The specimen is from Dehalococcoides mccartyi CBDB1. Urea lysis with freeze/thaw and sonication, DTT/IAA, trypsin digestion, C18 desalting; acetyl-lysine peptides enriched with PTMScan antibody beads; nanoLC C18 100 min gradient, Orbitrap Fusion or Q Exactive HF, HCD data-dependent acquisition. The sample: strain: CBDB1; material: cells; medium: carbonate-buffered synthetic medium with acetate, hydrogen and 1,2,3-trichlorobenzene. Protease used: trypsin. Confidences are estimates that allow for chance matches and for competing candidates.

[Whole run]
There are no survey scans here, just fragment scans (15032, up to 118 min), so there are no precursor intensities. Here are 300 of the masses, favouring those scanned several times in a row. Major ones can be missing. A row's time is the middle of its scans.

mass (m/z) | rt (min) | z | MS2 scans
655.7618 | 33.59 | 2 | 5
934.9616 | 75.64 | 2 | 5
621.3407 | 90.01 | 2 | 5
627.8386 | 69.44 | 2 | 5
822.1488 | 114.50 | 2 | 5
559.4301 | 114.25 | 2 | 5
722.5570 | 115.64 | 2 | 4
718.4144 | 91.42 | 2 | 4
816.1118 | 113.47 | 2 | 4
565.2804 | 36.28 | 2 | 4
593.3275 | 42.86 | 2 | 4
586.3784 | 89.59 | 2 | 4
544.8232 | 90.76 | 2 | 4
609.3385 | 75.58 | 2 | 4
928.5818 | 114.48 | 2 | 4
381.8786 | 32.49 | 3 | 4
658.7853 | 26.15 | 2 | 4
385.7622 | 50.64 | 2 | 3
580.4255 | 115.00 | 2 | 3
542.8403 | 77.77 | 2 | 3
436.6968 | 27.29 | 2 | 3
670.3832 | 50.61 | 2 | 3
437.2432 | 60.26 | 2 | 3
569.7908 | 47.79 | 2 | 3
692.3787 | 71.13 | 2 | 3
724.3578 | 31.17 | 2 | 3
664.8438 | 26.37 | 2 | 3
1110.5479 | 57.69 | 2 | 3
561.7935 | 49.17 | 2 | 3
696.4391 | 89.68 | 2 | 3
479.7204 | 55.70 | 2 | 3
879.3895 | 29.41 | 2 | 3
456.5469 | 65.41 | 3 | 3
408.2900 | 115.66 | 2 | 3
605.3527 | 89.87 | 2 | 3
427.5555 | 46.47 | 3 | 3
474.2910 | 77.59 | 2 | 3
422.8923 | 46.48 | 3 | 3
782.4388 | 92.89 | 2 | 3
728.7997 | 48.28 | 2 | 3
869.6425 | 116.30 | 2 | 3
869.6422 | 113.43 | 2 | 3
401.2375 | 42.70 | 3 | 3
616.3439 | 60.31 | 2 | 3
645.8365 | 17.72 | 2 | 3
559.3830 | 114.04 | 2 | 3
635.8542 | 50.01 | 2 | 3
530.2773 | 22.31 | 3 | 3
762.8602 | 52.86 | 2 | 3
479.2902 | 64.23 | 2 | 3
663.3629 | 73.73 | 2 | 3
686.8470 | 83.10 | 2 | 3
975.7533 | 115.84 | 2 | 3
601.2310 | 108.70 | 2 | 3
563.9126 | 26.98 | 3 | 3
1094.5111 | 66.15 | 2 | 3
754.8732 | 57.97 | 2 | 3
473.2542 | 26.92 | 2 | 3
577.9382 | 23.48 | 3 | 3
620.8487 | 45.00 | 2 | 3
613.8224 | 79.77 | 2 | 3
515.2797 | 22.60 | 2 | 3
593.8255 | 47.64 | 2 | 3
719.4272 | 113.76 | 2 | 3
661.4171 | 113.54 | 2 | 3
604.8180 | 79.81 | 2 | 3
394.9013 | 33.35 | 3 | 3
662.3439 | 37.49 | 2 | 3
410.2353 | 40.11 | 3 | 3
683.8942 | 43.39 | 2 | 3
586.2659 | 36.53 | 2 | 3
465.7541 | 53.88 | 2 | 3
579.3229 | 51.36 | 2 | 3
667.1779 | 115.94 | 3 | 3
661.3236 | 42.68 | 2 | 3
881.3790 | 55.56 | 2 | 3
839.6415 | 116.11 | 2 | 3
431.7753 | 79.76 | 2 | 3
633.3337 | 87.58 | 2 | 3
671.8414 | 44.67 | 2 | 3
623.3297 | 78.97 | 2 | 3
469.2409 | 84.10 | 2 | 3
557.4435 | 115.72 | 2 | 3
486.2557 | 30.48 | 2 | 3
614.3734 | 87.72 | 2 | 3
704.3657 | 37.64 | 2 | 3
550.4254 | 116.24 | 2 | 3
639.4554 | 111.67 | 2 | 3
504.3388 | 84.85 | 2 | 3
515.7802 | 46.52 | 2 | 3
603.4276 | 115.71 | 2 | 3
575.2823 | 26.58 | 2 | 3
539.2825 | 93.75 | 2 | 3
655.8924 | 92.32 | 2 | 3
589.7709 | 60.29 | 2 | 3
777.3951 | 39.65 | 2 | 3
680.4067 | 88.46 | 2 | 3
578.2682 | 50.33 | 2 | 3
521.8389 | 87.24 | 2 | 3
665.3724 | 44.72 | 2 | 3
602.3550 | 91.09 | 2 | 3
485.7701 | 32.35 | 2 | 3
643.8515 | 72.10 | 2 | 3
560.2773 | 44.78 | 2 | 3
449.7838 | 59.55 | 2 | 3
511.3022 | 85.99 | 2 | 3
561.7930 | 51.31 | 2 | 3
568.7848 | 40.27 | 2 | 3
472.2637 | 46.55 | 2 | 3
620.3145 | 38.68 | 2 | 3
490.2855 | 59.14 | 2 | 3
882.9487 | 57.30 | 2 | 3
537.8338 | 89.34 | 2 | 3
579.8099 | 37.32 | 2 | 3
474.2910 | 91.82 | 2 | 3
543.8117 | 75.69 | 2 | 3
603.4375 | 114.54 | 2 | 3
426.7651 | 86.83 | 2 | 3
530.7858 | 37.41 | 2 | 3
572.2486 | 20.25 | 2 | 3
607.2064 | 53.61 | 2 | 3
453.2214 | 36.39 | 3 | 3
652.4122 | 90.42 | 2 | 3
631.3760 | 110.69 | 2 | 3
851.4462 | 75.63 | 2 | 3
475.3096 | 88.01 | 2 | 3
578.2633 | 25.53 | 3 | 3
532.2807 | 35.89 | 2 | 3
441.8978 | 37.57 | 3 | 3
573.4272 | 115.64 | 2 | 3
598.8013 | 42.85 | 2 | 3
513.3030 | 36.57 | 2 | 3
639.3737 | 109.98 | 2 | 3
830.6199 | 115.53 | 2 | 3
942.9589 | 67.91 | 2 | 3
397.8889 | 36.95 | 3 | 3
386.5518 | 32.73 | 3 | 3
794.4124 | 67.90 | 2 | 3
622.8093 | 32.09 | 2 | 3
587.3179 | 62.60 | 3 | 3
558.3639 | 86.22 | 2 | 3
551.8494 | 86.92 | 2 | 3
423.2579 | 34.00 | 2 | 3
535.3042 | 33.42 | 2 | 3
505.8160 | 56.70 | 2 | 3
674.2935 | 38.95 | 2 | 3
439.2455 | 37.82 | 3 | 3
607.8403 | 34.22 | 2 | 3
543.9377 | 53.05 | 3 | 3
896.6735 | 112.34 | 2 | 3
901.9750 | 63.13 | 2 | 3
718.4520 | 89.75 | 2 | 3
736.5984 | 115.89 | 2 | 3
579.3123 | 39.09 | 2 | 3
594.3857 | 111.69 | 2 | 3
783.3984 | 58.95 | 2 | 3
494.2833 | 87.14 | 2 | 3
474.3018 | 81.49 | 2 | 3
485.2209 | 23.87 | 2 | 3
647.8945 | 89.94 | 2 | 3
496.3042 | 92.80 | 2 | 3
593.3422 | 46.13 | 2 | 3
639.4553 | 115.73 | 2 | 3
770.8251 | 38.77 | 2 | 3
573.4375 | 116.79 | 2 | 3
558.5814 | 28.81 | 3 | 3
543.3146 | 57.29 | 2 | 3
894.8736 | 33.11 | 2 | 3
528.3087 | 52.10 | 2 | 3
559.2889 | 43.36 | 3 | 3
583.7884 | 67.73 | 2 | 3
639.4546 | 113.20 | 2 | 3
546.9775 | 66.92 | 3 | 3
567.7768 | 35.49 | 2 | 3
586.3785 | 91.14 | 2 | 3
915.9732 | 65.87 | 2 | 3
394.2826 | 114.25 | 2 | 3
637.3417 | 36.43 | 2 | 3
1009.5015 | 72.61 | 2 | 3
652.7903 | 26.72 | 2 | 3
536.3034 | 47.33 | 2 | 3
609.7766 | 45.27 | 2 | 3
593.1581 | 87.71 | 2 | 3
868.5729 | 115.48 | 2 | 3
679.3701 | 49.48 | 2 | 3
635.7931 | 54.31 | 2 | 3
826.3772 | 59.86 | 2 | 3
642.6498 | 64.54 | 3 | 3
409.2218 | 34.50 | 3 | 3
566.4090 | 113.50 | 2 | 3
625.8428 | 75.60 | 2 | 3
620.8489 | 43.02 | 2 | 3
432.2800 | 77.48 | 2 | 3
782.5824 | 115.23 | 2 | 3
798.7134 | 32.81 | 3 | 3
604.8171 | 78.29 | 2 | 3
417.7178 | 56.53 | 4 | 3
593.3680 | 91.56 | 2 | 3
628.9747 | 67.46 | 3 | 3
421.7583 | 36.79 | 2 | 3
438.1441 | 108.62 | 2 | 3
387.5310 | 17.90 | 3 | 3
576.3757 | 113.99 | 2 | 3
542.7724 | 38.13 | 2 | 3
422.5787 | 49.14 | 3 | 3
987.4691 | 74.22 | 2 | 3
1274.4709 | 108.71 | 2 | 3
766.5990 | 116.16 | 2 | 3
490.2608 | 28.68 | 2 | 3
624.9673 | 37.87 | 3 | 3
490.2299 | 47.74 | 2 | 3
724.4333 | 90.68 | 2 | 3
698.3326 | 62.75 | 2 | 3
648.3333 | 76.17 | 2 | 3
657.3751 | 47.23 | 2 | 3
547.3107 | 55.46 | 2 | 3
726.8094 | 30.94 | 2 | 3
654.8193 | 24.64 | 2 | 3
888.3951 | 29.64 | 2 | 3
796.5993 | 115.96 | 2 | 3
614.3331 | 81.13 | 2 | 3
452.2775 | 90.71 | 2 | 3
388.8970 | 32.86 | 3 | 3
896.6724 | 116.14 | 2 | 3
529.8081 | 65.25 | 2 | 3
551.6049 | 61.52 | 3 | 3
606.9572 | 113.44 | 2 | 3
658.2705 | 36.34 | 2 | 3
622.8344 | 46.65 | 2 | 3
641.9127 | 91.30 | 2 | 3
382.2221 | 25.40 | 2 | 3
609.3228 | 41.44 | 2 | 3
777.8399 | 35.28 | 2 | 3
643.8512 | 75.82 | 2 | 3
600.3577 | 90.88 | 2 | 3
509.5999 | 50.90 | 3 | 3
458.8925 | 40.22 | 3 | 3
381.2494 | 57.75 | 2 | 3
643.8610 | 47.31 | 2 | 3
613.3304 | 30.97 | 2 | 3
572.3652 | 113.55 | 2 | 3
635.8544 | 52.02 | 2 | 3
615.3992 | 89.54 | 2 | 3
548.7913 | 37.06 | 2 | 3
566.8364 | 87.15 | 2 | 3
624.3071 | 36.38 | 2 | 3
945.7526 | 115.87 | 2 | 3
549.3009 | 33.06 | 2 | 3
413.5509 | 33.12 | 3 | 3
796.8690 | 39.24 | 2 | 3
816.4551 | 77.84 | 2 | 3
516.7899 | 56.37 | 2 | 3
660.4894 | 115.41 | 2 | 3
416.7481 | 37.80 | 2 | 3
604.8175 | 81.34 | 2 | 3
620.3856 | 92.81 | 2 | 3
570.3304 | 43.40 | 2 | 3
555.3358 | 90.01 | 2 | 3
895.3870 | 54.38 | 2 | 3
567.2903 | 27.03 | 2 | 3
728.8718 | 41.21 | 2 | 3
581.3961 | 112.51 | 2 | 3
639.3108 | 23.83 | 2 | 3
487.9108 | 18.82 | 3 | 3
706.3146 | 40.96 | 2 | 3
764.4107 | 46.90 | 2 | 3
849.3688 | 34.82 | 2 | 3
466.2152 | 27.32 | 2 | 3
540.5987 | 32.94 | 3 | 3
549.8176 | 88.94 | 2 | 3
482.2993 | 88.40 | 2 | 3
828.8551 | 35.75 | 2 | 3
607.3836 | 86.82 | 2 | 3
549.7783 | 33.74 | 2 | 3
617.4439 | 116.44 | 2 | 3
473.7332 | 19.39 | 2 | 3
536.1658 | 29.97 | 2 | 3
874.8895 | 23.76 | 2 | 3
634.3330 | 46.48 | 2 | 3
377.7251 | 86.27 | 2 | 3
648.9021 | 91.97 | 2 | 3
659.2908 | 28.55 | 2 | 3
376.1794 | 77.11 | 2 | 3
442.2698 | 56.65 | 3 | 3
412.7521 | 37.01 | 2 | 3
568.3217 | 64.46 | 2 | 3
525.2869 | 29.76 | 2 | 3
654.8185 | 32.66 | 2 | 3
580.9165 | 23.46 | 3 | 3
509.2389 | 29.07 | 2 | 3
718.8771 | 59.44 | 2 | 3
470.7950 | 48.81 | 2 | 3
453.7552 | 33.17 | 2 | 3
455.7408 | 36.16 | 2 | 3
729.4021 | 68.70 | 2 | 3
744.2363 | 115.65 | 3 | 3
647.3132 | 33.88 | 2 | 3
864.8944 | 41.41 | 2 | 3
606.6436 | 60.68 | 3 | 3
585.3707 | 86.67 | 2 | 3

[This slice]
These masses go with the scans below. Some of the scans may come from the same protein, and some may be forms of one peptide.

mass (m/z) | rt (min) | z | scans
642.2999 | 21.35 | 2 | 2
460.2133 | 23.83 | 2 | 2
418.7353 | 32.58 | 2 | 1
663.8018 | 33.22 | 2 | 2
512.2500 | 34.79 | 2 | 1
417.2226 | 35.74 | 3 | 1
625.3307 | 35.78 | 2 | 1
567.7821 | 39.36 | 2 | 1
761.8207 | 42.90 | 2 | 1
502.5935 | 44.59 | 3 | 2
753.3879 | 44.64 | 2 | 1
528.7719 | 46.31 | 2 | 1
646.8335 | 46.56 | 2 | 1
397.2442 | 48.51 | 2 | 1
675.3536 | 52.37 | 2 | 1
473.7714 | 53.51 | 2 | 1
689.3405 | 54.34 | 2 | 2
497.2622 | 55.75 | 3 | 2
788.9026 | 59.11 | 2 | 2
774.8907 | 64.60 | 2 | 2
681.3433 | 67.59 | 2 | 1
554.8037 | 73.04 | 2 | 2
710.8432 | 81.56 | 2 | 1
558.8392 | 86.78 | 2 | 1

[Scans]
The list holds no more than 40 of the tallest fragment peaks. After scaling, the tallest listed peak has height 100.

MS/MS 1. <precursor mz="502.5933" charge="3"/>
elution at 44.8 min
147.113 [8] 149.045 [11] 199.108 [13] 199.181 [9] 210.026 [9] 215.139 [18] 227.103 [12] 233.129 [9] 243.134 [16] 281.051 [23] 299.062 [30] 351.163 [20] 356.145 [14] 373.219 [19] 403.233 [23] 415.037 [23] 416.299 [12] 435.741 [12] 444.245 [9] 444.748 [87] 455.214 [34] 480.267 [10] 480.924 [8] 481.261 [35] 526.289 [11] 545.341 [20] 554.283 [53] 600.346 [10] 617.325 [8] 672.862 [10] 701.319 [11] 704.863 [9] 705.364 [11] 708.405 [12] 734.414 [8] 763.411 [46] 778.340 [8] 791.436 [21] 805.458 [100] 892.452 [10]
Candidates, best first: {"PEEVVM(+15.99)PYELRK": 0.99}
Source protein: Uncharacterized protein (cbdbA59, A0A916KL87)
Explained peaks: 147.113 -> y1, 199.108 -> a2, 215.139 -> internal EL-CO, 227.103 -> b2, 243.134 -> internal EL, 356.145 -> b3, 403.233 -> y6(2+), 416.299 -> y3, 455.214 -> b4, 481.261 -> precursor-CH4SO(3+), 526.289 -> y8(2+), 545.341 -> y4, 554.283 -> b5, 672.862 -> y11-CH4SO(2+), 701.319 -> b6, 704.863 -> y11(2+), 705.364 -> y11(2+) M+1, 708.405 -> y5, 805.458 -> y6

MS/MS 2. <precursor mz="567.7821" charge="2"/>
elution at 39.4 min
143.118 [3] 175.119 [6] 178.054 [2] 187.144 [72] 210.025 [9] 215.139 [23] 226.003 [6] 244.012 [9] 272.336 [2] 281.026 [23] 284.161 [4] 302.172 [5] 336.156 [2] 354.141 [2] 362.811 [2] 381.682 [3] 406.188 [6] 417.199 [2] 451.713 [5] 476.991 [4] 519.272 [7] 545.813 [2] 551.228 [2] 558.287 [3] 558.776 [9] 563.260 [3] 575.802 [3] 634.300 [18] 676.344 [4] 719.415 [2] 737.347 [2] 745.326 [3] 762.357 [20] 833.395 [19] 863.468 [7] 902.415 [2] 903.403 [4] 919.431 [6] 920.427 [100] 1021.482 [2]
Candidates, best first: {"TLSAQDLAC(+57.02)R": 0.99}
Source protein: Glutamate--tRNA ligase (gltX, Q3ZYP4)
Explained peaks: 175.119 -> y1, 187.144 -> a2, 215.139 -> b2, 284.161 -> b3-H2O, 302.172 -> b3, 381.682 -> y6(2+), 406.188 -> y3, 417.199 -> y7(2+), 451.713 -> y8-H2O(2+), 519.272 -> y4, 558.776 -> precursor-H2O(2+), 634.300 -> y5, 745.326 -> y6-NH3, 762.357 -> y6, 833.395 -> y7, 902.415 -> y8-H2O, 903.403 -> y8-NH3, 920.427 -> y8

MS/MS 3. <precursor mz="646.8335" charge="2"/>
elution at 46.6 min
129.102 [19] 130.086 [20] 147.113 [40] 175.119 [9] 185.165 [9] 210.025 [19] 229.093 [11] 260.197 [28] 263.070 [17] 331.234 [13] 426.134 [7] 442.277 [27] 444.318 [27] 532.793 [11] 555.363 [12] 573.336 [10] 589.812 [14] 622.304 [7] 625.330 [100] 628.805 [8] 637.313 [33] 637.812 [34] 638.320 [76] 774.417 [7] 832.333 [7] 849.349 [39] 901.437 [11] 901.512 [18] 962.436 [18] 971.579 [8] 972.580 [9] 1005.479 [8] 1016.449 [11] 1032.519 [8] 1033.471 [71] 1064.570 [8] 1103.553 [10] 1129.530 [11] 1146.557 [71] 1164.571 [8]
Candidates, best first: {"(+43.01)-ANYGERDLALK": 0.90}
Source protein: Uncharacterized protein (cbdbA59, A0A916KL87)
Explained peaks: 129.102 -> y1-H2O, 130.086 -> y1-NH3, 147.113 -> y1, 229.093 -> b2, 260.197 -> y2, 331.234 -> y3, 444.318 -> y4, 532.793 -> y9(2+), 589.812 -> y10(2+), 638.320 -> precursor-NH3(2+), 849.349 -> b7, 901.512 -> y8, 962.436 -> b8, 1005.479 -> a9, 1016.449 -> b9-NH3, 1033.471 -> b9, 1064.570 -> y9, 1129.530 -> b10-NH3, 1146.557 -> b10

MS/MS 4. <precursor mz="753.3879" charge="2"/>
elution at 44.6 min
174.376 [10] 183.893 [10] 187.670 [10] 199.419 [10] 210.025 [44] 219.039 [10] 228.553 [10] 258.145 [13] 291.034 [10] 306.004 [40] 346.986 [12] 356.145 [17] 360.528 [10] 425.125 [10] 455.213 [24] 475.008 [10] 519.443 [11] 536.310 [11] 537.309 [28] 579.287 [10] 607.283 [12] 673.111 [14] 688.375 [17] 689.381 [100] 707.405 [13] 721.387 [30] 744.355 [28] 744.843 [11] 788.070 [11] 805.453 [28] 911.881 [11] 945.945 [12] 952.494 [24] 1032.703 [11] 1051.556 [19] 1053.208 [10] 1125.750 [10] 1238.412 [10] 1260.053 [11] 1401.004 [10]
The same neutral mass as scan 1, at another charge and at about the same time. Recurring here: scan 1's b3, b4 and y6.
Candidates, best first: {"PEEVVM(+15.99)PYELRK": 0.90}
Source protein: Uncharacterized protein (cbdbA59, A0A916KL87)
Explained peaks: 356.145 -> b3, 455.213 -> b4, 721.387 -> precursor-CH4SO(2+), 805.453 -> y6, 952.494 -> y7, 1051.556 -> y8

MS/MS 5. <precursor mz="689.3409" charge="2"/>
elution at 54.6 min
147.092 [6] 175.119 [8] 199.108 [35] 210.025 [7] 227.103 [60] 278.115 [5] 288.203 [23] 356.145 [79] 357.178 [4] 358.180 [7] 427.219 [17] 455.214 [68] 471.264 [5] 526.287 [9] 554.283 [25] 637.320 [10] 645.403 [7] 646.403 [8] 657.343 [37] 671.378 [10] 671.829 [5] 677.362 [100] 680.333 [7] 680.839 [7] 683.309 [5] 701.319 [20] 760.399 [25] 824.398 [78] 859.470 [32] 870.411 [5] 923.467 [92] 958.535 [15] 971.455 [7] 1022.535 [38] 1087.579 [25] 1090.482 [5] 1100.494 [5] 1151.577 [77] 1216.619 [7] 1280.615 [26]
Compared with scan 1, this peptide measures about 128.09 Da lighter. Recurring here: scan 1's b2, b3, b4, b5 and b6. Shifted by that mass: that scan's y3 to 288.203 (y2 here), y6 to 677.362 (y5 here).
Candidates, best first: {"PEEVVM(+15.99)PYELR": 0.99}
Source protein: Uncharacterized protein (cbdbA59, A0A916KL87)
Explained peaks: 175.119 -> y1, 199.108 -> a2, 227.103 -> b2, 288.203 -> y2, 356.145 -> b3, 427.219 -> a4, 455.214 -> b4, 526.287 -> a5, 554.283 -> b5, 637.320 -> b6-CH4SO, 657.343 -> precursor-CH4SO(2+), 677.362 -> y5, 680.333 -> precursor-H2O(2+), 680.839 -> precursor-H2O(2+) M+1, 683.309 -> b6-H2O, 701.319 -> b6, 760.399 -> y6-CH4SO, 824.398 -> y6, 859.470 -> y7-CH4SO, 923.467 -> y7, 958.535 -> y8-CH4SO, 1022.535 -> y8, 1087.579 -> y9-CH4SO, 1090.482 -> b9, 1151.577 -> y9, 1216.619 -> y10-CH4SO, 1280.615 -> y10

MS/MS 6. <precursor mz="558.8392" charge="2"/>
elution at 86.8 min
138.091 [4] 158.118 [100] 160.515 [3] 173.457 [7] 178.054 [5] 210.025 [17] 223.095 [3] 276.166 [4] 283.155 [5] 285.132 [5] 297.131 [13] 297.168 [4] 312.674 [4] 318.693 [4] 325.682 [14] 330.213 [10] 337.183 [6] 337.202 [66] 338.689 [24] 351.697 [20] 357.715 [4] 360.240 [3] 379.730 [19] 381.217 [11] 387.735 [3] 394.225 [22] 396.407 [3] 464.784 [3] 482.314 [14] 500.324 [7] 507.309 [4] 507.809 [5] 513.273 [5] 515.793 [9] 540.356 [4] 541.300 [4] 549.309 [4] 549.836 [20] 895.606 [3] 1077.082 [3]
Candidates, best first: not identified

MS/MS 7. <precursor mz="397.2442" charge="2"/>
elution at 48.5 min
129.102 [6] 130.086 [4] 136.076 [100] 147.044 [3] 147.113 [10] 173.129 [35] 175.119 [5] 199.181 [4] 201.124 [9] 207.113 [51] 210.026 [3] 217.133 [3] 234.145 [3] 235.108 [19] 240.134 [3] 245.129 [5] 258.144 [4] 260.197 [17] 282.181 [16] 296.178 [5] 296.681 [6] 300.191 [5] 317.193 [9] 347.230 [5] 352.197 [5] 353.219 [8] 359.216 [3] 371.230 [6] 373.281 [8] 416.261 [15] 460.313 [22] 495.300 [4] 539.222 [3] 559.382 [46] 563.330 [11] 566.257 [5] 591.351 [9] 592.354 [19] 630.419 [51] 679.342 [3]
Candidates, best first: {"YAVSLLK": 0.98}
Source protein: Type I-E CRISPR-associated protein Cse2/CasB (cbdbB37, A0A916KN65)
Explained peaks: 129.102 -> y1-H2O, 130.086 -> y1-NH3, 136.076 -> immonium Y, 147.113 -> y1, 173.129 -> internal SL-CO, 201.124 -> internal SL, 207.113 -> a2, 235.108 -> b2, 240.134 -> internal AVS-H2O, 258.144 -> internal AVS, 260.197 -> y2, 282.181 -> internal VSL-H2O, 300.191 -> internal VSL, 371.230 -> internal AVSL, 373.281 -> y3, 460.313 -> y4, 559.382 -> y5, 630.419 -> y6

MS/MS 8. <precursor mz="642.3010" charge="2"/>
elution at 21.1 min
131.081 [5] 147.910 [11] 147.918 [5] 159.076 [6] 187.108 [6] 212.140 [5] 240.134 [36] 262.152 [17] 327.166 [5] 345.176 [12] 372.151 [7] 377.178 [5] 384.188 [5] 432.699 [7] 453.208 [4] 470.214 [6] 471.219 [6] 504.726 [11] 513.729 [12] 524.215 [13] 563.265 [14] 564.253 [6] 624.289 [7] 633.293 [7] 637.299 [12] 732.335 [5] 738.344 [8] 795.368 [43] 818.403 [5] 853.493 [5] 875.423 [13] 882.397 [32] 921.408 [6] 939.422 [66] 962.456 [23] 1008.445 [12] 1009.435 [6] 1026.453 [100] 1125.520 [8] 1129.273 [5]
Candidates, best first: {"GTVSGSGTIM(+15.99)DSR": 0.99}
Source protein: Serine protease, DegP (cbdbA1217, A0A916NVM3)
Explained peaks: 131.081 -> a2, 159.076 -> b2, 187.108 -> internal VS, 240.134 -> b3-H2O, 262.152 -> y2, 327.166 -> b4-H2O, 345.176 -> b4, 377.178 -> y3, 384.188 -> b5-H2O, 432.699 -> y8-H2O(2+), 470.214 -> y9(2+), 471.219 -> b6-H2O, 504.726 -> y10-H2O(2+), 513.729 -> y10(2+), 524.215 -> y4, 563.265 -> y11(2+), 633.293 -> precursor-H2O(2+), 637.299 -> y5, 738.344 -> y6, 795.368 -> y7, 818.403 -> y8-CH4SO, 875.423 -> y9-CH4SO, 882.397 -> y8, 921.408 -> y9-H2O, 939.422 -> y9, 962.456 -> y10-CH4SO, 1008.445 -> y10-H2O, 1009.435 -> y10-NH3, 1026.453 -> y10, 1125.520 -> y11

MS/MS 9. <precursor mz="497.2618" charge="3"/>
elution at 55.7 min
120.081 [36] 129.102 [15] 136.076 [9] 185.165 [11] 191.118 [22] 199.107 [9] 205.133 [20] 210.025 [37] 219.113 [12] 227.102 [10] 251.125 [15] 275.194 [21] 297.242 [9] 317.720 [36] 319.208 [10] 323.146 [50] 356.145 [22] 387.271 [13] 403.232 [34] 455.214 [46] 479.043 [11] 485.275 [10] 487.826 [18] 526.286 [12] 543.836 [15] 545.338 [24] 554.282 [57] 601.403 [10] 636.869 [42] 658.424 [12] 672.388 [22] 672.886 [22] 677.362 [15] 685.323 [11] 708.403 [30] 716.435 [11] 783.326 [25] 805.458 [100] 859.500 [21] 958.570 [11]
Compared with scan 1, this peptide measures about 15.99 Da lighter. Shared peaks include that scan's b2, b3, b4, b5, y4, y5, y6 and y6(2+). Moved by the same mass: scan 1's b6 to 685.323.
Candidates, best first: {"PEEVVMPYELRK": 0.99}
Source protein: Uncharacterized protein (cbdbA59, A0A916KL87)
Explained peaks: 129.102 -> y1-H2O, 136.076 -> immonium Y, 199.107 -> a2, 227.102 -> b2, 356.145 -> b3, 403.232 -> y6(2+), 455.214 -> b4, 526.286 -> a5, 545.338 -> y4, 554.282 -> b5, 685.323 -> b6, 708.403 -> y5, 805.458 -> y6

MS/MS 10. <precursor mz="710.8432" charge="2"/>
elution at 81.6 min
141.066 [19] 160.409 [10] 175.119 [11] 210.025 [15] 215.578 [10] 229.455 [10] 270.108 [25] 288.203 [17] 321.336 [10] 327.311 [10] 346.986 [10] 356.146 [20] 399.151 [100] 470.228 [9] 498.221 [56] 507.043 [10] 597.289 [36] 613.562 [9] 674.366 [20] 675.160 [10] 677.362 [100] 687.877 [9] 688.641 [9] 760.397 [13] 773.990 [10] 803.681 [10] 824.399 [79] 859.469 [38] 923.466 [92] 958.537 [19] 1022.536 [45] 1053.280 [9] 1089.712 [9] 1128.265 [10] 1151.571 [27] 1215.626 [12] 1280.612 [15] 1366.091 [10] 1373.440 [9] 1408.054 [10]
Relative to scan 5, this peptide measures about 43.00 Da heavier. Recurring here: scan 5's y1, y2, y5, y6, y7, y8, y9 and y10. Shifted by that mass: scan 5's b2 to 270.108, b3 to 399.151, b4 to 498.221, b5 to 597.289.
Candidates, best first: {"(+43.01)-PEEVVM(+15.99)PYELR": 0.90}
Source protein: Uncharacterized protein (cbdbA59, A0A916KL87)
Explained peaks: 141.066 -> b1, 175.119 -> y1, 270.108 -> b2, 288.203 -> y2, 399.151 -> b3, 498.221 -> b4, 597.289 -> b5, 677.362 -> y5, 760.397 -> y6-CH4SO, 824.399 -> y6, 859.469 -> y7-CH4SO, 923.466 -> y7, 958.537 -> y8-CH4SO, 1022.536 -> y8, 1151.571 -> y9, 1280.612 -> y10

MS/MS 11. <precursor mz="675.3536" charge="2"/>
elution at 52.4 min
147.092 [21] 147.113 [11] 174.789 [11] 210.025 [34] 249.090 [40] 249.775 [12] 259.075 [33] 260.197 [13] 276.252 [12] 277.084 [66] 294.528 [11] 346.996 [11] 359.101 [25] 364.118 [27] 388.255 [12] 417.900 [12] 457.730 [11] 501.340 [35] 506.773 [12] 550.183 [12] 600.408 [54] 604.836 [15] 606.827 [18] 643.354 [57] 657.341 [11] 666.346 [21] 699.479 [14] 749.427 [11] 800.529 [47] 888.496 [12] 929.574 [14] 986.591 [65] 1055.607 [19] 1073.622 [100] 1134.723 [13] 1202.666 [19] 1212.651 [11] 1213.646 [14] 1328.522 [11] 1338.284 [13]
Candidates, best first: {"M(+15.99)ESGETVVLQIK": 0.99}
Source protein: Serine protease, DegP (cbdbA1217, A0A916NVM3)
Explained peaks: 147.113 -> y1, 249.090 -> a2, 259.075 -> b2-H2O, 260.197 -> y2, 277.084 -> b2, 364.118 -> b3, 388.255 -> y3, 501.340 -> y4, 550.183 -> b5, 600.408 -> y5, 643.354 -> precursor-CH4SO(2+), 666.346 -> precursor-H2O(2+), 699.479 -> y6, 800.529 -> y7, 929.574 -> y8, 986.591 -> y9, 1055.607 -> y10-H2O, 1073.622 -> y10, 1202.666 -> y11

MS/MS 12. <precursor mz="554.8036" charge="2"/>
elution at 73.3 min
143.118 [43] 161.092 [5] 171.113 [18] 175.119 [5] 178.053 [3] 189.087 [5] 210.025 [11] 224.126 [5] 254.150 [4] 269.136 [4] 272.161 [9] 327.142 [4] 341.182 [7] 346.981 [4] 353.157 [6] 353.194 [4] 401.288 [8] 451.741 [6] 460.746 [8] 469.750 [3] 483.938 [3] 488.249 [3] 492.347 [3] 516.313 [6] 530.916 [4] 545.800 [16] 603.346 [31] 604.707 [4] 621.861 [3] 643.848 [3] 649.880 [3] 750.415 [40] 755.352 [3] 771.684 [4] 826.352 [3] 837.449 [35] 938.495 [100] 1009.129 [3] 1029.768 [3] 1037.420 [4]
Candidates, best first: {"AVTSFSDLLR": 0.99}
Source protein: Serine protease, DegP (cbdbA1217, A0A916NVM3)
Explained peaks: 143.118 -> a2, 161.092 -> internal TS-CO, 171.113 -> b2, 175.119 -> y1, 189.087 -> internal TS, 254.150 -> b3-H2O, 272.161 -> b3, 341.182 -> b4-H2O, 401.288 -> y3, 460.746 -> y8-H2O(2+), 469.750 -> y8(2+), 488.249 -> b5-H2O, 516.313 -> y4, 545.800 -> precursor-H2O(2+), 603.346 -> y5, 750.415 -> y6, 837.449 -> y7, 938.495 -> y8

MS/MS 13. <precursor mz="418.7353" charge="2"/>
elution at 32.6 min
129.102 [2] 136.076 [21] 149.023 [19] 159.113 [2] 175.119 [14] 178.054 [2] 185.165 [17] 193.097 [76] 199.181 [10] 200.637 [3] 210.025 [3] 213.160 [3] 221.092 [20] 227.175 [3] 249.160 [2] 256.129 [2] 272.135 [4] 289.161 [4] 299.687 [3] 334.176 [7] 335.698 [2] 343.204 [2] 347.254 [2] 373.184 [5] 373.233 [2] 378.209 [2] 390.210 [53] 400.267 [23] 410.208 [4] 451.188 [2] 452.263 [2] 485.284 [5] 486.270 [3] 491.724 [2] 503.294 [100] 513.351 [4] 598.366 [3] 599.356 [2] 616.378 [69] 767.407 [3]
Candidates, best first: {"GYILTNR": 0.99}
Source protein: Serine protease, DegP (cbdbA1217, A0A916NVM3)
Explained peaks: 136.076 -> immonium Y, 175.119 -> y1, 193.097 -> a2, 199.181 -> internal IL-CO, 221.092 -> b2, 227.175 -> internal IL, 272.135 -> y2-NH3, 289.161 -> y2, 299.687 -> y5-H2O(2+), 334.176 -> b3, 373.184 -> y3-NH3, 390.210 -> y3, 485.284 -> y4-H2O, 486.270 -> y4-NH3, 503.294 -> y4, 598.366 -> y5-H2O, 599.356 -> y5-NH3, 616.378 -> y5

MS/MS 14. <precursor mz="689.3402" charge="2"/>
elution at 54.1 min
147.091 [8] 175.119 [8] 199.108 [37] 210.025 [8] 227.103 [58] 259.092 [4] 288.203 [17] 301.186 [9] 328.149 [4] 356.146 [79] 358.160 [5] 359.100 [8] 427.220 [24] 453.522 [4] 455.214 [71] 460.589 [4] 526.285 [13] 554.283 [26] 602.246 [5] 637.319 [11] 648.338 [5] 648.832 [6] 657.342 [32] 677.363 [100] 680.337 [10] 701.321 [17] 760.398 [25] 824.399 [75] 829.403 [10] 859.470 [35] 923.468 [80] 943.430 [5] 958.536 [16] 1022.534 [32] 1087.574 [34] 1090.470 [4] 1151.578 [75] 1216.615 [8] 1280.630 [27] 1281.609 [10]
Same precursor as scan 5. Shared peaks include that scan's y1, y2, y5, y6, y7, y8, y9 and y10.
Candidates, best first: {"PEEVVM(+15.99)PYELR": 0.99}
Source protein: Uncharacterized protein (cbdbA59, A0A916KL87)
Explained peaks: 175.119 -> y1, 199.108 -> a2, 227.103 -> b2, 259.092 -> internal EE, 288.203 -> y2, 328.149 -> a3, 356.146 -> b3, 358.160 -> internal EEV, 427.220 -> a4, 455.214 -> b4, 526.285 -> a5, 554.283 -> b5, 637.319 -> b6-CH4SO, 657.342 -> precursor-CH4SO(2+), 677.363 -> y5, 680.337 -> precursor-H2O(2+), 701.321 -> b6, 760.398 -> y6-CH4SO, 824.399 -> y6, 859.470 -> y7-CH4SO, 923.468 -> y7, 943.430 -> b8-H2O, 958.536 -> y8-CH4SO, 1022.534 -> y8, 1087.574 -> y9-CH4SO, 1090.470 -> b9, 1151.578 -> y9, 1216.615 -> y10-CH4SO, 1280.630 -> y10

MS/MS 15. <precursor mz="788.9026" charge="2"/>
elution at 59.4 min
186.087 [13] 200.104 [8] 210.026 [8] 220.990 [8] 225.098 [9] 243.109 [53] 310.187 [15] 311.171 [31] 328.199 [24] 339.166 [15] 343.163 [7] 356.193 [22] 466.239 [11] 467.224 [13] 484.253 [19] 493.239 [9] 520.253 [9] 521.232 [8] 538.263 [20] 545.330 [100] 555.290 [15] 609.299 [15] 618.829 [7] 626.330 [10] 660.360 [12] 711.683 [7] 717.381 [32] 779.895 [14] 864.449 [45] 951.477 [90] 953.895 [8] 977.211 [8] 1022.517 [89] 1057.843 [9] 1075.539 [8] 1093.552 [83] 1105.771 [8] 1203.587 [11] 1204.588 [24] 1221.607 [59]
Candidates, best first: {"ANGLQAASFGDPSTLK": 0.98}
Source protein: Serine protease, DegP (cbdbA1217, A0A916NVM3)
Explained peaks: 186.087 -> b2, 200.104 -> internal QA, 225.098 -> b3-H2O, 243.109 -> b3, 328.199 -> a4, 339.166 -> b4-NH3, 356.193 -> b4, 466.239 -> b5-H2O, 467.224 -> b5-NH3, 484.253 -> b5, 538.263 -> b6-NH3, 545.330 -> y5, 555.290 -> b6, 609.299 -> b7-NH3, 626.330 -> b7, 660.360 -> y6, 717.381 -> y7, 779.895 -> precursor-H2O(2+), 864.449 -> y8, 951.477 -> y9, 1022.517 -> y10, 1075.539 -> y11-H2O, 1093.552 -> y11, 1204.588 -> y12-NH3, 1221.607 -> y12

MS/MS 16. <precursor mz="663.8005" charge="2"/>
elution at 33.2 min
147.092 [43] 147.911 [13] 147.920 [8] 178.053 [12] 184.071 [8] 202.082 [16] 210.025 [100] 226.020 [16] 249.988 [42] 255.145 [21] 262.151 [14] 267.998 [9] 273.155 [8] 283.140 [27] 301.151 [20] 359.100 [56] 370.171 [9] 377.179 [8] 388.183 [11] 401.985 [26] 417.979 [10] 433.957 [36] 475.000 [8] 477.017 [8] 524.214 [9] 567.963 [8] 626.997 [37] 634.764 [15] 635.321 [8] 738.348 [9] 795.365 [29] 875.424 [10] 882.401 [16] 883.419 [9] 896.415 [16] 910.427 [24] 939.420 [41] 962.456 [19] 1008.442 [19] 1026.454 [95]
Relative to scan 8, this peptide measures about 43.00 Da heavier. Recurring here: scan 8's y2, y3, y4, y6, y7, y8, y9 and y10. Moved by the same mass: that scan's b4 to 388.183.
Candidates, best first: {"(+43.01)-GTVSGSGTIM(+15.99)DSR": 0.80}
Source protein: Serine protease, DegP (cbdbA1217, A0A916NVM3), if the peptide is right
Explained peaks: 184.071 -> b2-H2O, 202.082 -> b2, 262.151 -> y2, 273.155 -> a3, 283.140 -> b3-H2O, 301.151 -> b3, 370.171 -> b4-H2O, 377.179 -> y3, 388.183 -> b4, 524.214 -> y4, 738.348 -> y6, 795.365 -> y7, 875.424 -> y9-CH4SO, 882.401 -> y8, 939.420 -> y9, 962.456 -> y10-CH4SO, 1008.442 -> y10-H2O, 1026.454 -> y10

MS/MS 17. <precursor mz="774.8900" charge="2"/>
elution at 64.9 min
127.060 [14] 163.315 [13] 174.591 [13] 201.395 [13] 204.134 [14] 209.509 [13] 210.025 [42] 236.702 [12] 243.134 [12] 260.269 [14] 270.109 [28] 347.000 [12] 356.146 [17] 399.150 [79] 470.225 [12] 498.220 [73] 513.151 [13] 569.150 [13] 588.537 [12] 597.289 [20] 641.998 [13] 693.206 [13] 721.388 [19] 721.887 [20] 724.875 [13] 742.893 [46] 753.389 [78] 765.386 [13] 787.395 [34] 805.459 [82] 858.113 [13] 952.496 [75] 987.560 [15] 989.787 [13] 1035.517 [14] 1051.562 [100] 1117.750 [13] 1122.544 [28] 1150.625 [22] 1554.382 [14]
Candidates, best first: {"(+43.01)-PEEVVM(+15.99)PYELRK": 0.40}
Source protein: Uncharacterized protein (cbdbA59, A0A916KL87), if the peptide is right
Explained peaks: 243.134 -> internal EL, 270.109 -> b2, 399.150 -> b3, 470.225 -> a4, 498.220 -> b4, 597.289 -> b5, 742.893 -> precursor-CH4SO(2+), 805.459 -> y6, 952.496 -> y7, 987.560 -> y8-CH4SO, 1051.562 -> y8, 1150.625 -> y9

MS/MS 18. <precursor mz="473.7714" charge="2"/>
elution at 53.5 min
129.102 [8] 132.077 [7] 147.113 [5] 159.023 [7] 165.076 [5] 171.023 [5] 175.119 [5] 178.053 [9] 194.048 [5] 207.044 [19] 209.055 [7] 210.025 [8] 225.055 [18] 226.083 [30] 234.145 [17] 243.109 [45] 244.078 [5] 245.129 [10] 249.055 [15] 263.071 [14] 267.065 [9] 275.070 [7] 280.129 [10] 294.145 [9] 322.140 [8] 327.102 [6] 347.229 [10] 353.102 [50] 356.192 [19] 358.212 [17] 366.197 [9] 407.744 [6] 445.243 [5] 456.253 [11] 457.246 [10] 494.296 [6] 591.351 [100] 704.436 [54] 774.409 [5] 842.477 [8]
Candidates, best first: {"NQLPFISK": 0.99}
Source protein: Iron-sulfur cluster-binding protein (cbdbA1088, A0A916NVH3)
Explained peaks: 129.102 -> y1-H2O, 147.113 -> y1, 226.083 -> b2-NH3, 234.145 -> y2, 243.109 -> b2, 245.129 -> internal PF, 347.229 -> y3, 356.192 -> b3, 358.212 -> internal LPF, 407.744 -> y7-H2O(2+), 445.243 -> internal PFIS, 494.296 -> y4, 591.351 -> y5, 704.436 -> y6

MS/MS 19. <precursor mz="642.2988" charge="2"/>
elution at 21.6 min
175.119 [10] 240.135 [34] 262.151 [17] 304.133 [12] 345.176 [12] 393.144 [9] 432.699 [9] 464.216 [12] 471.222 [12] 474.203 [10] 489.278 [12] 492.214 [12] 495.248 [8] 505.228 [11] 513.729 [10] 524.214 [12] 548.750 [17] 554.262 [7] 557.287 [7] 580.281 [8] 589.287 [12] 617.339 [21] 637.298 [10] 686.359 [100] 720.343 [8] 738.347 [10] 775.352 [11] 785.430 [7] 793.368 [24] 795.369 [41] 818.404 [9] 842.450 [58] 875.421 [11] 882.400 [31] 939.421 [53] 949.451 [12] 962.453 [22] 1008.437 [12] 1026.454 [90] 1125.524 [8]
The same precursor as scan 8. Recurring here: scan 8's y5, y6, y7, y8, y9, y10, y10(2+) and y11.
Candidates, best first: {"GTVSGSGTIM(+15.99)DSR": 0.99}
Source protein: Serine protease, DegP (cbdbA1217, A0A916NVM3)
Explained peaks: 175.119 -> y1, 240.135 -> b3-H2O, 262.151 -> y2, 345.176 -> b4, 432.699 -> y8-H2O(2+), 471.222 -> b6-H2O, 513.729 -> y10(2+), 524.214 -> y4, 554.262 -> y11-H2O(2+), 637.298 -> y5, 720.343 -> y6-H2O, 738.347 -> y6, 795.369 -> y7, 818.404 -> y8-CH4SO, 875.421 -> y9-CH4SO, 882.400 -> y8, 939.421 -> y9, 962.453 -> y10-CH4SO, 1008.437 -> y10-H2O, 1026.454 -> y10, 1125.524 -> y11

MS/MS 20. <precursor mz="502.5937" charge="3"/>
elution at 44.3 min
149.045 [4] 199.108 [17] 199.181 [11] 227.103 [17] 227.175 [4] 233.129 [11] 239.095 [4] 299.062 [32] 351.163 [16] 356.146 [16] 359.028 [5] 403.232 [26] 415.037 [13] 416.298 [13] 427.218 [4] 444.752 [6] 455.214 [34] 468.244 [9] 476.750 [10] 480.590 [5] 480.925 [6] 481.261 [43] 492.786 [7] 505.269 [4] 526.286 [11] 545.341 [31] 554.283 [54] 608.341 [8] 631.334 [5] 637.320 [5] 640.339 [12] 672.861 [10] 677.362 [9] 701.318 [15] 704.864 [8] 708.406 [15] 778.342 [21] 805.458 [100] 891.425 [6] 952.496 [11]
The same precursor as scan 1. Recurring here: scan 1's b6, y3, y4, y5, y6, y6(2+), y8(2+) and y11(2+).
Candidates, best first: {"PEEVVM(+15.99)PYELRK": 0.99}
Source protein: Uncharacterized protein (cbdbA59, A0A916KL87)
Explained peaks: 199.108 -> a2, 227.103 -> b2, 356.146 -> b3, 403.232 -> y6(2+), 416.298 -> y3, 427.218 -> a4, 444.752 -> y7-CH4SO(2+), 455.214 -> b4, 476.750 -> y7(2+), 481.261 -> precursor-CH4SO(3+), 526.286 -> y8(2+), 545.341 -> y4, 554.283 -> b5, 608.341 -> y10-CH4SO(2+), 631.334 -> y10-H2O(2+), 637.320 -> b6-CH4SO, 640.339 -> y10(2+), 672.861 -> y11-CH4SO(2+), 701.318 -> b6, 704.864 -> y11(2+), 708.406 -> y5, 805.458 -> y6, 952.496 -> y7

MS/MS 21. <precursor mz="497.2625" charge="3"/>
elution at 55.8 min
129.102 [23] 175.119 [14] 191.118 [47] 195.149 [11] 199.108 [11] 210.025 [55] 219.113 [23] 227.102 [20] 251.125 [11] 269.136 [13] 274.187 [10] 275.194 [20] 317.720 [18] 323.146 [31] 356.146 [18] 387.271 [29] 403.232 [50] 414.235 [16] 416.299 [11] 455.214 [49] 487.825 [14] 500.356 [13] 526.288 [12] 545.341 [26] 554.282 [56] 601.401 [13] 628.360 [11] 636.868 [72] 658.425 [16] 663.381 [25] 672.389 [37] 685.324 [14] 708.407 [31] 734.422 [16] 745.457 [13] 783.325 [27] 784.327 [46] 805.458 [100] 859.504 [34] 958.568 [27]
The same precursor as scan 9 and at about the same time. The peaks in common include scan 9's b3, b4, b5, b6, y4, y5, y6 and y6(2+).
Candidates, best first: {"PEEVVMPYELRK": 0.99}
Source protein: Uncharacterized protein (cbdbA59, A0A916KL87)
Explained peaks: 129.102 -> y1-H2O, 199.108 -> a2, 227.102 -> b2, 356.146 -> b3, 403.232 -> y6(2+), 416.299 -> y3, 455.214 -> b4, 526.288 -> a5, 545.341 -> y4, 554.282 -> b5, 685.324 -> b6, 708.407 -> y5, 805.458 -> y6
Probably co-isolated: FAGEKVNSGTIIVR, 3+, precursor 497.62. Ions: 175.119 -> y1, 219.113 -> b2, 274.187 -> y2, 387.271 -> y3, 500.356 -> y4, 601.401 -> y5, 658.425 -> y6, 745.457 -> y7, 859.504 -> y8, 958.568 -> y9

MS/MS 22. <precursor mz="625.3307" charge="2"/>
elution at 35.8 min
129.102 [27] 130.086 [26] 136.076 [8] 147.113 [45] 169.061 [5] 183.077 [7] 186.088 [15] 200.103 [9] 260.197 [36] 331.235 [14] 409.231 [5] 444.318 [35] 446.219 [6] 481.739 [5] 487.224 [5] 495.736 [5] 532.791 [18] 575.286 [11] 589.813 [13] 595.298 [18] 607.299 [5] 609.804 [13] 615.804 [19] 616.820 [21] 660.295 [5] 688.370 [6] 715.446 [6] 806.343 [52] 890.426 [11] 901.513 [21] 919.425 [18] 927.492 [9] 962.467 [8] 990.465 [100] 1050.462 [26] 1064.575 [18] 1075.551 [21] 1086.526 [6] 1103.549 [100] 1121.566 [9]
Against scan 3, the neutral mass is about 43.01 Da lighter. The peaks in common include that scan's y1, y2, y3, y4, y8, y9, y9(2+) and y10(2+). Shifted by that mass: that scan's b2 to 186.088, b7 to 806.343, b8 to 919.425, b9 to 990.465, b10 to 1103.549.
Candidates, best first: {"ANYGERDLALK": 0.99}
Source protein: Uncharacterized protein (cbdbA59, A0A916KL87)
Explained peaks: 129.102 -> y1-H2O, 130.086 -> y1-NH3, 136.076 -> immonium Y, 147.113 -> y1, 169.061 -> b2-NH3, 186.088 -> b2, 260.197 -> y2, 331.235 -> y3, 444.318 -> y4, 487.224 -> b9-NH3(2+), 495.736 -> b9(2+), 532.791 -> y9(2+), 589.813 -> y10(2+), 616.820 -> precursor-NH3(2+), 715.446 -> y6, 806.343 -> b7, 901.513 -> y8, 919.425 -> b8, 962.467 -> a9, 990.465 -> b9, 1064.575 -> y9, 1075.551 -> a10, 1086.526 -> b10-NH3, 1103.549 -> b10

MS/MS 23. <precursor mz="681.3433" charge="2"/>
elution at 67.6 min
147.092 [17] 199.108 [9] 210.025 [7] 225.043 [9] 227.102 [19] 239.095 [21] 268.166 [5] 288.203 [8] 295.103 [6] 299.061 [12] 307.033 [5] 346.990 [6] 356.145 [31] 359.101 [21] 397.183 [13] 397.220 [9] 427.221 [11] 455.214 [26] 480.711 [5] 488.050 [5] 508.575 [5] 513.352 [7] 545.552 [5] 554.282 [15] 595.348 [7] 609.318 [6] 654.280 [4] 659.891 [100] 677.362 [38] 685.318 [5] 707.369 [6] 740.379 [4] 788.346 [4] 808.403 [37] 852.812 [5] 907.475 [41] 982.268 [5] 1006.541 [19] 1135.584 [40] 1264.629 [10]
Against scan 14, this peptide measures about 15.99 Da lighter. Shared peaks include that scan's b2, b3, b4, b5, y2 and y5. Moved by the same mass: that scan's b6 to 685.318, y6 to 808.403, y7 to 907.475, y8 to 1006.541, y9 to 1135.584.
Candidates, best first: {"PEEVVMPYELR": 0.99}
Source protein: Uncharacterized protein (cbdbA59, A0A916KL87)
Explained peaks: 199.108 -> a2, 227.102 -> b2, 288.203 -> y2, 356.145 -> b3, 427.221 -> a4, 455.214 -> b4, 554.282 -> b5, 677.362 -> y5, 685.318 -> b6, 808.403 -> y6, 907.475 -> y7, 1006.541 -> y8, 1135.584 -> y9, 1264.629 -> y10

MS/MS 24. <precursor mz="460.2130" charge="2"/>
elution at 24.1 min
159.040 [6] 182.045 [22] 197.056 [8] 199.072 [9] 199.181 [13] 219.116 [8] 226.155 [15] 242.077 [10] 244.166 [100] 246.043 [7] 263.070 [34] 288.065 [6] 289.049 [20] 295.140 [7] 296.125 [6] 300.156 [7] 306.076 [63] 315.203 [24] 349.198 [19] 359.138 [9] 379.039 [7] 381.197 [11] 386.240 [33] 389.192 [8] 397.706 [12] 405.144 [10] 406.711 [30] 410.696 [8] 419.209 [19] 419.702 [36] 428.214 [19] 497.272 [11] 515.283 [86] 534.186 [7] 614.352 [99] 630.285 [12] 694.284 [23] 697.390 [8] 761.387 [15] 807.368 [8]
Candidates, best first: unidentified

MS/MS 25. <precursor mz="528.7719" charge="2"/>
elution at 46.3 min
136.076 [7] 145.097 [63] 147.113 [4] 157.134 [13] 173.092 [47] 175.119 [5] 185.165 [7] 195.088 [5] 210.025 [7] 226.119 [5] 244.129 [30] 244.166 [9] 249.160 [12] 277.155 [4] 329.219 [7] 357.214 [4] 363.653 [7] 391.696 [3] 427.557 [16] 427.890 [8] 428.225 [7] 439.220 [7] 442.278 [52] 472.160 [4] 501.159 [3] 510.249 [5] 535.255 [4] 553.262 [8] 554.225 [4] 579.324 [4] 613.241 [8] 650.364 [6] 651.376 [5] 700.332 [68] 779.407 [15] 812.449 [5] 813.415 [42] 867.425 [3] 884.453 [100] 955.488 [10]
Candidates, best first: {"TAAIFNYEK": 0.99}
Source protein: Glutamate--tRNA ligase (gltX, Q3ZYP4)
Explained peaks: 136.076 -> immonium Y, 145.097 -> a2, 147.113 -> y1, 173.092 -> b2, 226.119 -> b3-H2O, 244.129 -> b3, 329.219 -> a4, 357.214 -> b4, 439.220 -> y3, 535.255 -> y4-H2O, 553.262 -> y4, 554.225 -> internal FNYE, 700.332 -> y5, 813.415 -> y6, 867.425 -> y7-NH3, 884.453 -> y7, 955.488 -> y8

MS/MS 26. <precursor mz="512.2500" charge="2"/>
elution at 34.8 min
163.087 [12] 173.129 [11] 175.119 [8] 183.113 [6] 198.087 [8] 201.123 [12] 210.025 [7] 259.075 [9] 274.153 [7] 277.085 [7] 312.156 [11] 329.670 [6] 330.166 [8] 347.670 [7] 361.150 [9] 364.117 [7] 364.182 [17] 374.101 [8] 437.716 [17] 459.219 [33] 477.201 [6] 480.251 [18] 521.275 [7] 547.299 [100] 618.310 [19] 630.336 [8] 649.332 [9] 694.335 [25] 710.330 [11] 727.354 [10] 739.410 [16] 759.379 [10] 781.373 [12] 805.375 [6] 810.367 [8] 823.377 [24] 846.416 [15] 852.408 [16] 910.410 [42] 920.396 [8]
Candidates, best first: {"LSEM(+15.99)PFQR": 0.99}
Source protein: Glutamate--tRNA ligase (gltX, Q3ZYP4)
Explained peaks: 173.129 -> a2, 175.119 -> y1, 183.113 -> b2-H2O, 201.123 -> b2, 259.075 -> internal EM(+15.99)-H2O, 274.153 -> y4(2+), 277.085 -> internal EM(+15.99), 312.156 -> b3-H2O, 330.166 -> b3, 347.670 -> y5(2+), 364.117 -> internal SEM(+15.99), 477.201 -> b4, 480.251 -> precursor-CH4SO(2+), 547.299 -> y4, 630.336 -> y5-CH4SO, 694.335 -> y5, 759.379 -> y6-CH4SO, 823.377 -> y6, 846.416 -> y7-CH4SO, 910.410 -> y7

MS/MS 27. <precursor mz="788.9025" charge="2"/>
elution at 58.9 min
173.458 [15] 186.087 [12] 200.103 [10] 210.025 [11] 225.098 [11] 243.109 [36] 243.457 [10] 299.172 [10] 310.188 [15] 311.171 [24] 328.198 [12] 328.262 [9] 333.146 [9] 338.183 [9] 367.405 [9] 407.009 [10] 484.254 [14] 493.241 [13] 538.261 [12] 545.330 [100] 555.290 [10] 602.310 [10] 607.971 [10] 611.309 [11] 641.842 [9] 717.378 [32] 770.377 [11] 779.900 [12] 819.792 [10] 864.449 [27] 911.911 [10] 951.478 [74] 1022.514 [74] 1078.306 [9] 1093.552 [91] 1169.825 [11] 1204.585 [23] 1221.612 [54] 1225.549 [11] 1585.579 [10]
The same precursor as scan 15. Shared peaks include scan 15's b6, y5, y7, y8, y9, y10, y11 and y12.
Candidates, best first: {"ANGLQAASFGDPSTLK": 0.99}
Source protein: Serine protease, DegP (cbdbA1217, A0A916NVM3)
Explained peaks: 186.087 -> b2, 200.103 -> internal QA, 225.098 -> b3-H2O, 243.109 -> b3, 299.172 -> internal GLQ, 338.183 -> b4-H2O, 484.254 -> b5, 538.261 -> b6-NH3, 545.330 -> y5, 555.290 -> b6, 602.310 -> y12-H2O(2+), 611.309 -> y12(2+), 717.378 -> y7, 779.900 -> precursor-H2O(2+), 864.449 -> y8, 951.478 -> y9, 1022.514 -> y10, 1093.552 -> y11, 1204.585 -> y12-NH3, 1221.612 -> y12

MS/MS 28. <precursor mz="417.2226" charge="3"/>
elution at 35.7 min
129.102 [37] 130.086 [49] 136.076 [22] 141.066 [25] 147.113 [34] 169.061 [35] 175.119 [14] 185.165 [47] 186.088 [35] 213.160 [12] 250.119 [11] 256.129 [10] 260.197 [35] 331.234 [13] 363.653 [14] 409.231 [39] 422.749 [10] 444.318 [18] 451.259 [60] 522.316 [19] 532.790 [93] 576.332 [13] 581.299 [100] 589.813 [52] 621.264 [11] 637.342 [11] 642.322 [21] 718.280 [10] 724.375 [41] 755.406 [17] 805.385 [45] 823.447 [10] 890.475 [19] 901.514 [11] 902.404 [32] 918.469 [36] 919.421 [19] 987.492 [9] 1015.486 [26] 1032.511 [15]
The same neutral mass as scan 22, at another charge and at about the same time. The peaks in common include that scan's b8, y1, y2, y3, y4, y8, y9(2+) and y10(2+).
Candidates, best first: {"ANYGERDLALK": 0.99}
Source protein: Uncharacterized protein (cbdbA59, A0A916KL87)
Explained peaks: 129.102 -> y1-H2O, 130.086 -> y1-NH3, 136.076 -> immonium Y, 147.113 -> y1, 169.061 -> b2-NH3, 186.088 -> b2, 260.197 -> y2, 331.234 -> y3, 422.749 -> y7(2+), 444.318 -> y4, 451.259 -> y8(2+), 532.790 -> y9(2+), 581.299 -> y10-NH3(2+), 589.813 -> y10(2+), 901.514 -> y8, 902.404 -> b8-NH3, 919.421 -> b8

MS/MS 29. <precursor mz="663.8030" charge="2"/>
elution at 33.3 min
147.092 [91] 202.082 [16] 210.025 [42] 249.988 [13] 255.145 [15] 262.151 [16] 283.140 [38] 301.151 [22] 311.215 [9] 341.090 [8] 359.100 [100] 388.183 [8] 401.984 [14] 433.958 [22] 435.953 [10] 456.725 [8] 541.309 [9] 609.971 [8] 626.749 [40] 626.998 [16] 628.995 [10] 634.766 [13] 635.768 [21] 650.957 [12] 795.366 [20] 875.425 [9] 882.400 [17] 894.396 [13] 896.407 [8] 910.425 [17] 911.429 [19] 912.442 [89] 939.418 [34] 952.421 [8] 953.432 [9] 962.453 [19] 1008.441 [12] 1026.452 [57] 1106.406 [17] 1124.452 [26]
Relative to scan 8, this peptide measures about 43.00 Da heavier. The peaks in common include scan 8's y2, y7, y8, y9 and y10. Moved by the same mass: that scan's b2 to 202.082, b4 to 388.183.
Candidates, best first: {"(+43.01)-GTVSGSGTIM(+15.99)DSR": 0.80}
Source protein: Serine protease, DegP (cbdbA1217, A0A916NVM3), if the peptide is right
Explained peaks: 202.082 -> b2, 262.151 -> y2, 283.140 -> b3-H2O, 301.151 -> b3, 388.183 -> b4, 795.366 -> y7, 875.425 -> y9-CH4SO, 882.400 -> y8, 939.418 -> y9, 962.453 -> y10-CH4SO, 1008.441 -> y10-H2O, 1026.452 -> y10

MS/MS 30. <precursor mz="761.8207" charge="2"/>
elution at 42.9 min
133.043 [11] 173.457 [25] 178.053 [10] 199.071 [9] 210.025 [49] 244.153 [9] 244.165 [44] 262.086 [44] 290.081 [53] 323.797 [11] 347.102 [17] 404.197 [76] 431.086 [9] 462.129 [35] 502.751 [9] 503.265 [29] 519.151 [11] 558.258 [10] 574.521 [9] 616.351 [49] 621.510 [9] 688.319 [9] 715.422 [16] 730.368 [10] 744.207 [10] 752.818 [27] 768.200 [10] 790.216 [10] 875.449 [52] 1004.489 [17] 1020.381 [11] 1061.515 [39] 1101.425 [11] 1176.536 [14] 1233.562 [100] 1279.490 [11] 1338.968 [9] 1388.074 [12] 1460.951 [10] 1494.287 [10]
Candidates, best first: {"C(+57.02)EGDGEC(+57.02)VLVC(+57.02)PK": 0.99}
Source protein: Iron-sulfur cluster-binding protein (cbdbA1088, A0A916NVH3)
Explained peaks: 133.043 -> a1, 244.165 -> y2, 262.086 -> a2, 290.081 -> b2, 347.102 -> b3, 404.197 -> y3, 462.129 -> b4, 502.751 -> y8(2+), 503.265 -> y4, 519.151 -> b5, 616.351 -> y5, 715.422 -> y6, 752.818 -> precursor-H2O(2+), 790.216 -> b7-H2O, 875.449 -> y7, 1004.489 -> y8, 1020.381 -> b9, 1061.515 -> y9, 1101.425 -> b10-H2O, 1176.536 -> y10, 1233.562 -> y11, 1279.490 -> b11

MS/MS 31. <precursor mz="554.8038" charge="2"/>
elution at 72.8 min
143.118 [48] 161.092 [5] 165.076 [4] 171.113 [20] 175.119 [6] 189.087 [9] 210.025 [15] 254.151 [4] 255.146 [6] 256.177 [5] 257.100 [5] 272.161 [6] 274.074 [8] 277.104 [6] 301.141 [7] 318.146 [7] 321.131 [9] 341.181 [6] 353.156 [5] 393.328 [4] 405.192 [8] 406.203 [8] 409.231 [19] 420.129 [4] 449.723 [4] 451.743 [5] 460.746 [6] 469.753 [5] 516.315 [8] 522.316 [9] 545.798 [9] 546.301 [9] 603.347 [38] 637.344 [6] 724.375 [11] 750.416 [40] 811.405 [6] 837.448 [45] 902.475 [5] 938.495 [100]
Same precursor as scan 12. Recurring here: scan 12's b3, y1, y4, y5, y6, y7, y8 and y8(2+).
Candidates, best first: {"AVTSFSDLLR": 0.99}
Source protein: Serine protease, DegP (cbdbA1217, A0A916NVM3)
Explained peaks: 143.118 -> a2, 161.092 -> internal TS-CO, 171.113 -> b2, 175.119 -> y1, 189.087 -> internal TS, 254.151 -> b3-H2O, 272.161 -> b3, 341.181 -> b4-H2O, 460.746 -> y8-H2O(2+), 469.753 -> y8(2+), 516.315 -> y4, 545.798 -> precursor-H2O(2+), 546.301 -> precursor-H2O(2+) M+1, 603.347 -> y5, 750.416 -> y6, 837.448 -> y7, 938.495 -> y8

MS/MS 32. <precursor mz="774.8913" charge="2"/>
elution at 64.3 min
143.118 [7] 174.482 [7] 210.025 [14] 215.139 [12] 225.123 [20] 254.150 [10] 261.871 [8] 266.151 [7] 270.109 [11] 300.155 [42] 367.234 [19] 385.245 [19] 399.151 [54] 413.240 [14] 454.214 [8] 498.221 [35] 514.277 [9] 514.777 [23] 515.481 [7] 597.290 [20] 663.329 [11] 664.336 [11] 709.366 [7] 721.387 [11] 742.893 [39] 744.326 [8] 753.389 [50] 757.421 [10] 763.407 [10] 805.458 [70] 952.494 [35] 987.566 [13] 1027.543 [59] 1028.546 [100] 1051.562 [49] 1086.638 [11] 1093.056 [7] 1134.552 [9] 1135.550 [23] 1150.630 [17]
Candidates, best first: {"(+43.01)-PEEVVM(+15.99)PYELRK": 0.40}
Source protein: Uncharacterized protein (cbdbA59, A0A916KL87), if the peptide is right
Explained peaks: 270.109 -> b2, 399.151 -> b3, 498.221 -> b4, 597.290 -> b5, 742.893 -> precursor-CH4SO(2+), 744.326 -> b6, 805.458 -> y6, 952.494 -> y7, 987.566 -> y8-CH4SO, 1051.562 -> y8, 1086.638 -> y9-CH4SO, 1150.630 -> y9

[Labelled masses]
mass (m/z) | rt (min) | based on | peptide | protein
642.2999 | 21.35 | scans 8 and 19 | GTVSGSGTIM(+15.99)DSR | Serine protease, DegP (A0A916NVM3)
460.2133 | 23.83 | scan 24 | no label | -
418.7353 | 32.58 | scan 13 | GYILTNR | Serine protease, DegP (A0A916NVM3)
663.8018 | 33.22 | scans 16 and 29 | (+43.01)-GTVSGSGTIM(+15.99)DSR (uncertain) | Serine protease, DegP (A0A916NVM3), if the peptide is right
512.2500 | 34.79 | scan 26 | LSEM(+15.99)PFQR | gltX
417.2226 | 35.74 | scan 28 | ANYGERDLALK | cbdbA59
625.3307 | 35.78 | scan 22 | ANYGERDLALK | cbdbA59
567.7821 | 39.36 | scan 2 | TLSAQDLAC(+57.02)R | gltX
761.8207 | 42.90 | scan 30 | C(+57.02)EGDGEC(+57.02)VLVC(+57.02)PK | Iron-sulfur cluster-binding protein (A0A916NVH3)
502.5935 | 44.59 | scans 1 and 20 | PEEVVM(+15.99)PYELRK | cbdbA59
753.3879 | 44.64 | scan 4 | PEEVVM(+15.99)PYELRK | cbdbA59
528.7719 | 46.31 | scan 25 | TAAIFNYEK | gltX
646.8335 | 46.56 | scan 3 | (+43.01)-ANYGERDLALK | cbdbA59
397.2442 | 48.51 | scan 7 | YAVSLLK | cbdbB37
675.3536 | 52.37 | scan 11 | M(+15.99)ESGETVVLQIK | Serine protease, DegP (A0A916NVM3)
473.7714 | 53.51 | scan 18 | NQLPFISK | Iron-sulfur cluster-binding protein (A0A916NVH3)
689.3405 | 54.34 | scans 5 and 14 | PEEVVM(+15.99)PYELR | cbdbA59
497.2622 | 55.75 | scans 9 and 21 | PEEVVMPYELRK | cbdbA59
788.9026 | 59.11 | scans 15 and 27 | ANGLQAASFGDPSTLK | Serine protease, DegP (A0A916NVM3)
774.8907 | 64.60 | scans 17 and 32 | (+43.01)-PEEVVM(+15.99)PYELRK (only a guess) | cbdbA59, if the peptide is right
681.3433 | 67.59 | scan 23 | PEEVVMPYELR | cbdbA59
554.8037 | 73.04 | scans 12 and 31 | AVTSFSDLLR | Serine protease, DegP (A0A916NVM3)
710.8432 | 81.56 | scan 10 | (+43.01)-PEEVVM(+15.99)PYELR | cbdbA59
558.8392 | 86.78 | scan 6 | no label | -

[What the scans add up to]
- Scans 1, 3, 4, 5, 9, 10, 14, 20, 21, 22, 23 and 28: 3 peptides of Uncharacterized protein (cbdbA59, A0A916KL87). These scans cover residues 2-13 and 56-66 of its 80 residues. Scans 17 and 32 may belong here too.
- Scans 2, 25 and 26: 3 peptides of Glutamate--tRNA ligase (gltX, Q3ZYP4). These scans cover residues 303-311, 322-331 and 479-486 of its 487 residues.
- Scans 8, 11, 12, 13, 15, 19, 27 and 31: 5 peptides of Serine protease, DegP (cbdbA1217, A0A916NVM3). These scans cover residues 113-132, 171-186, 347-356 and 361-372 of its 394 residues. Scans 16 and 29 may belong here too.
- Scans 18 and 30: 2 peptides of Iron-sulfur cluster-binding protein (cbdbA1088, A0A916NVH3). These scans cover residues 27-39 and 53-60 of its 102 residues.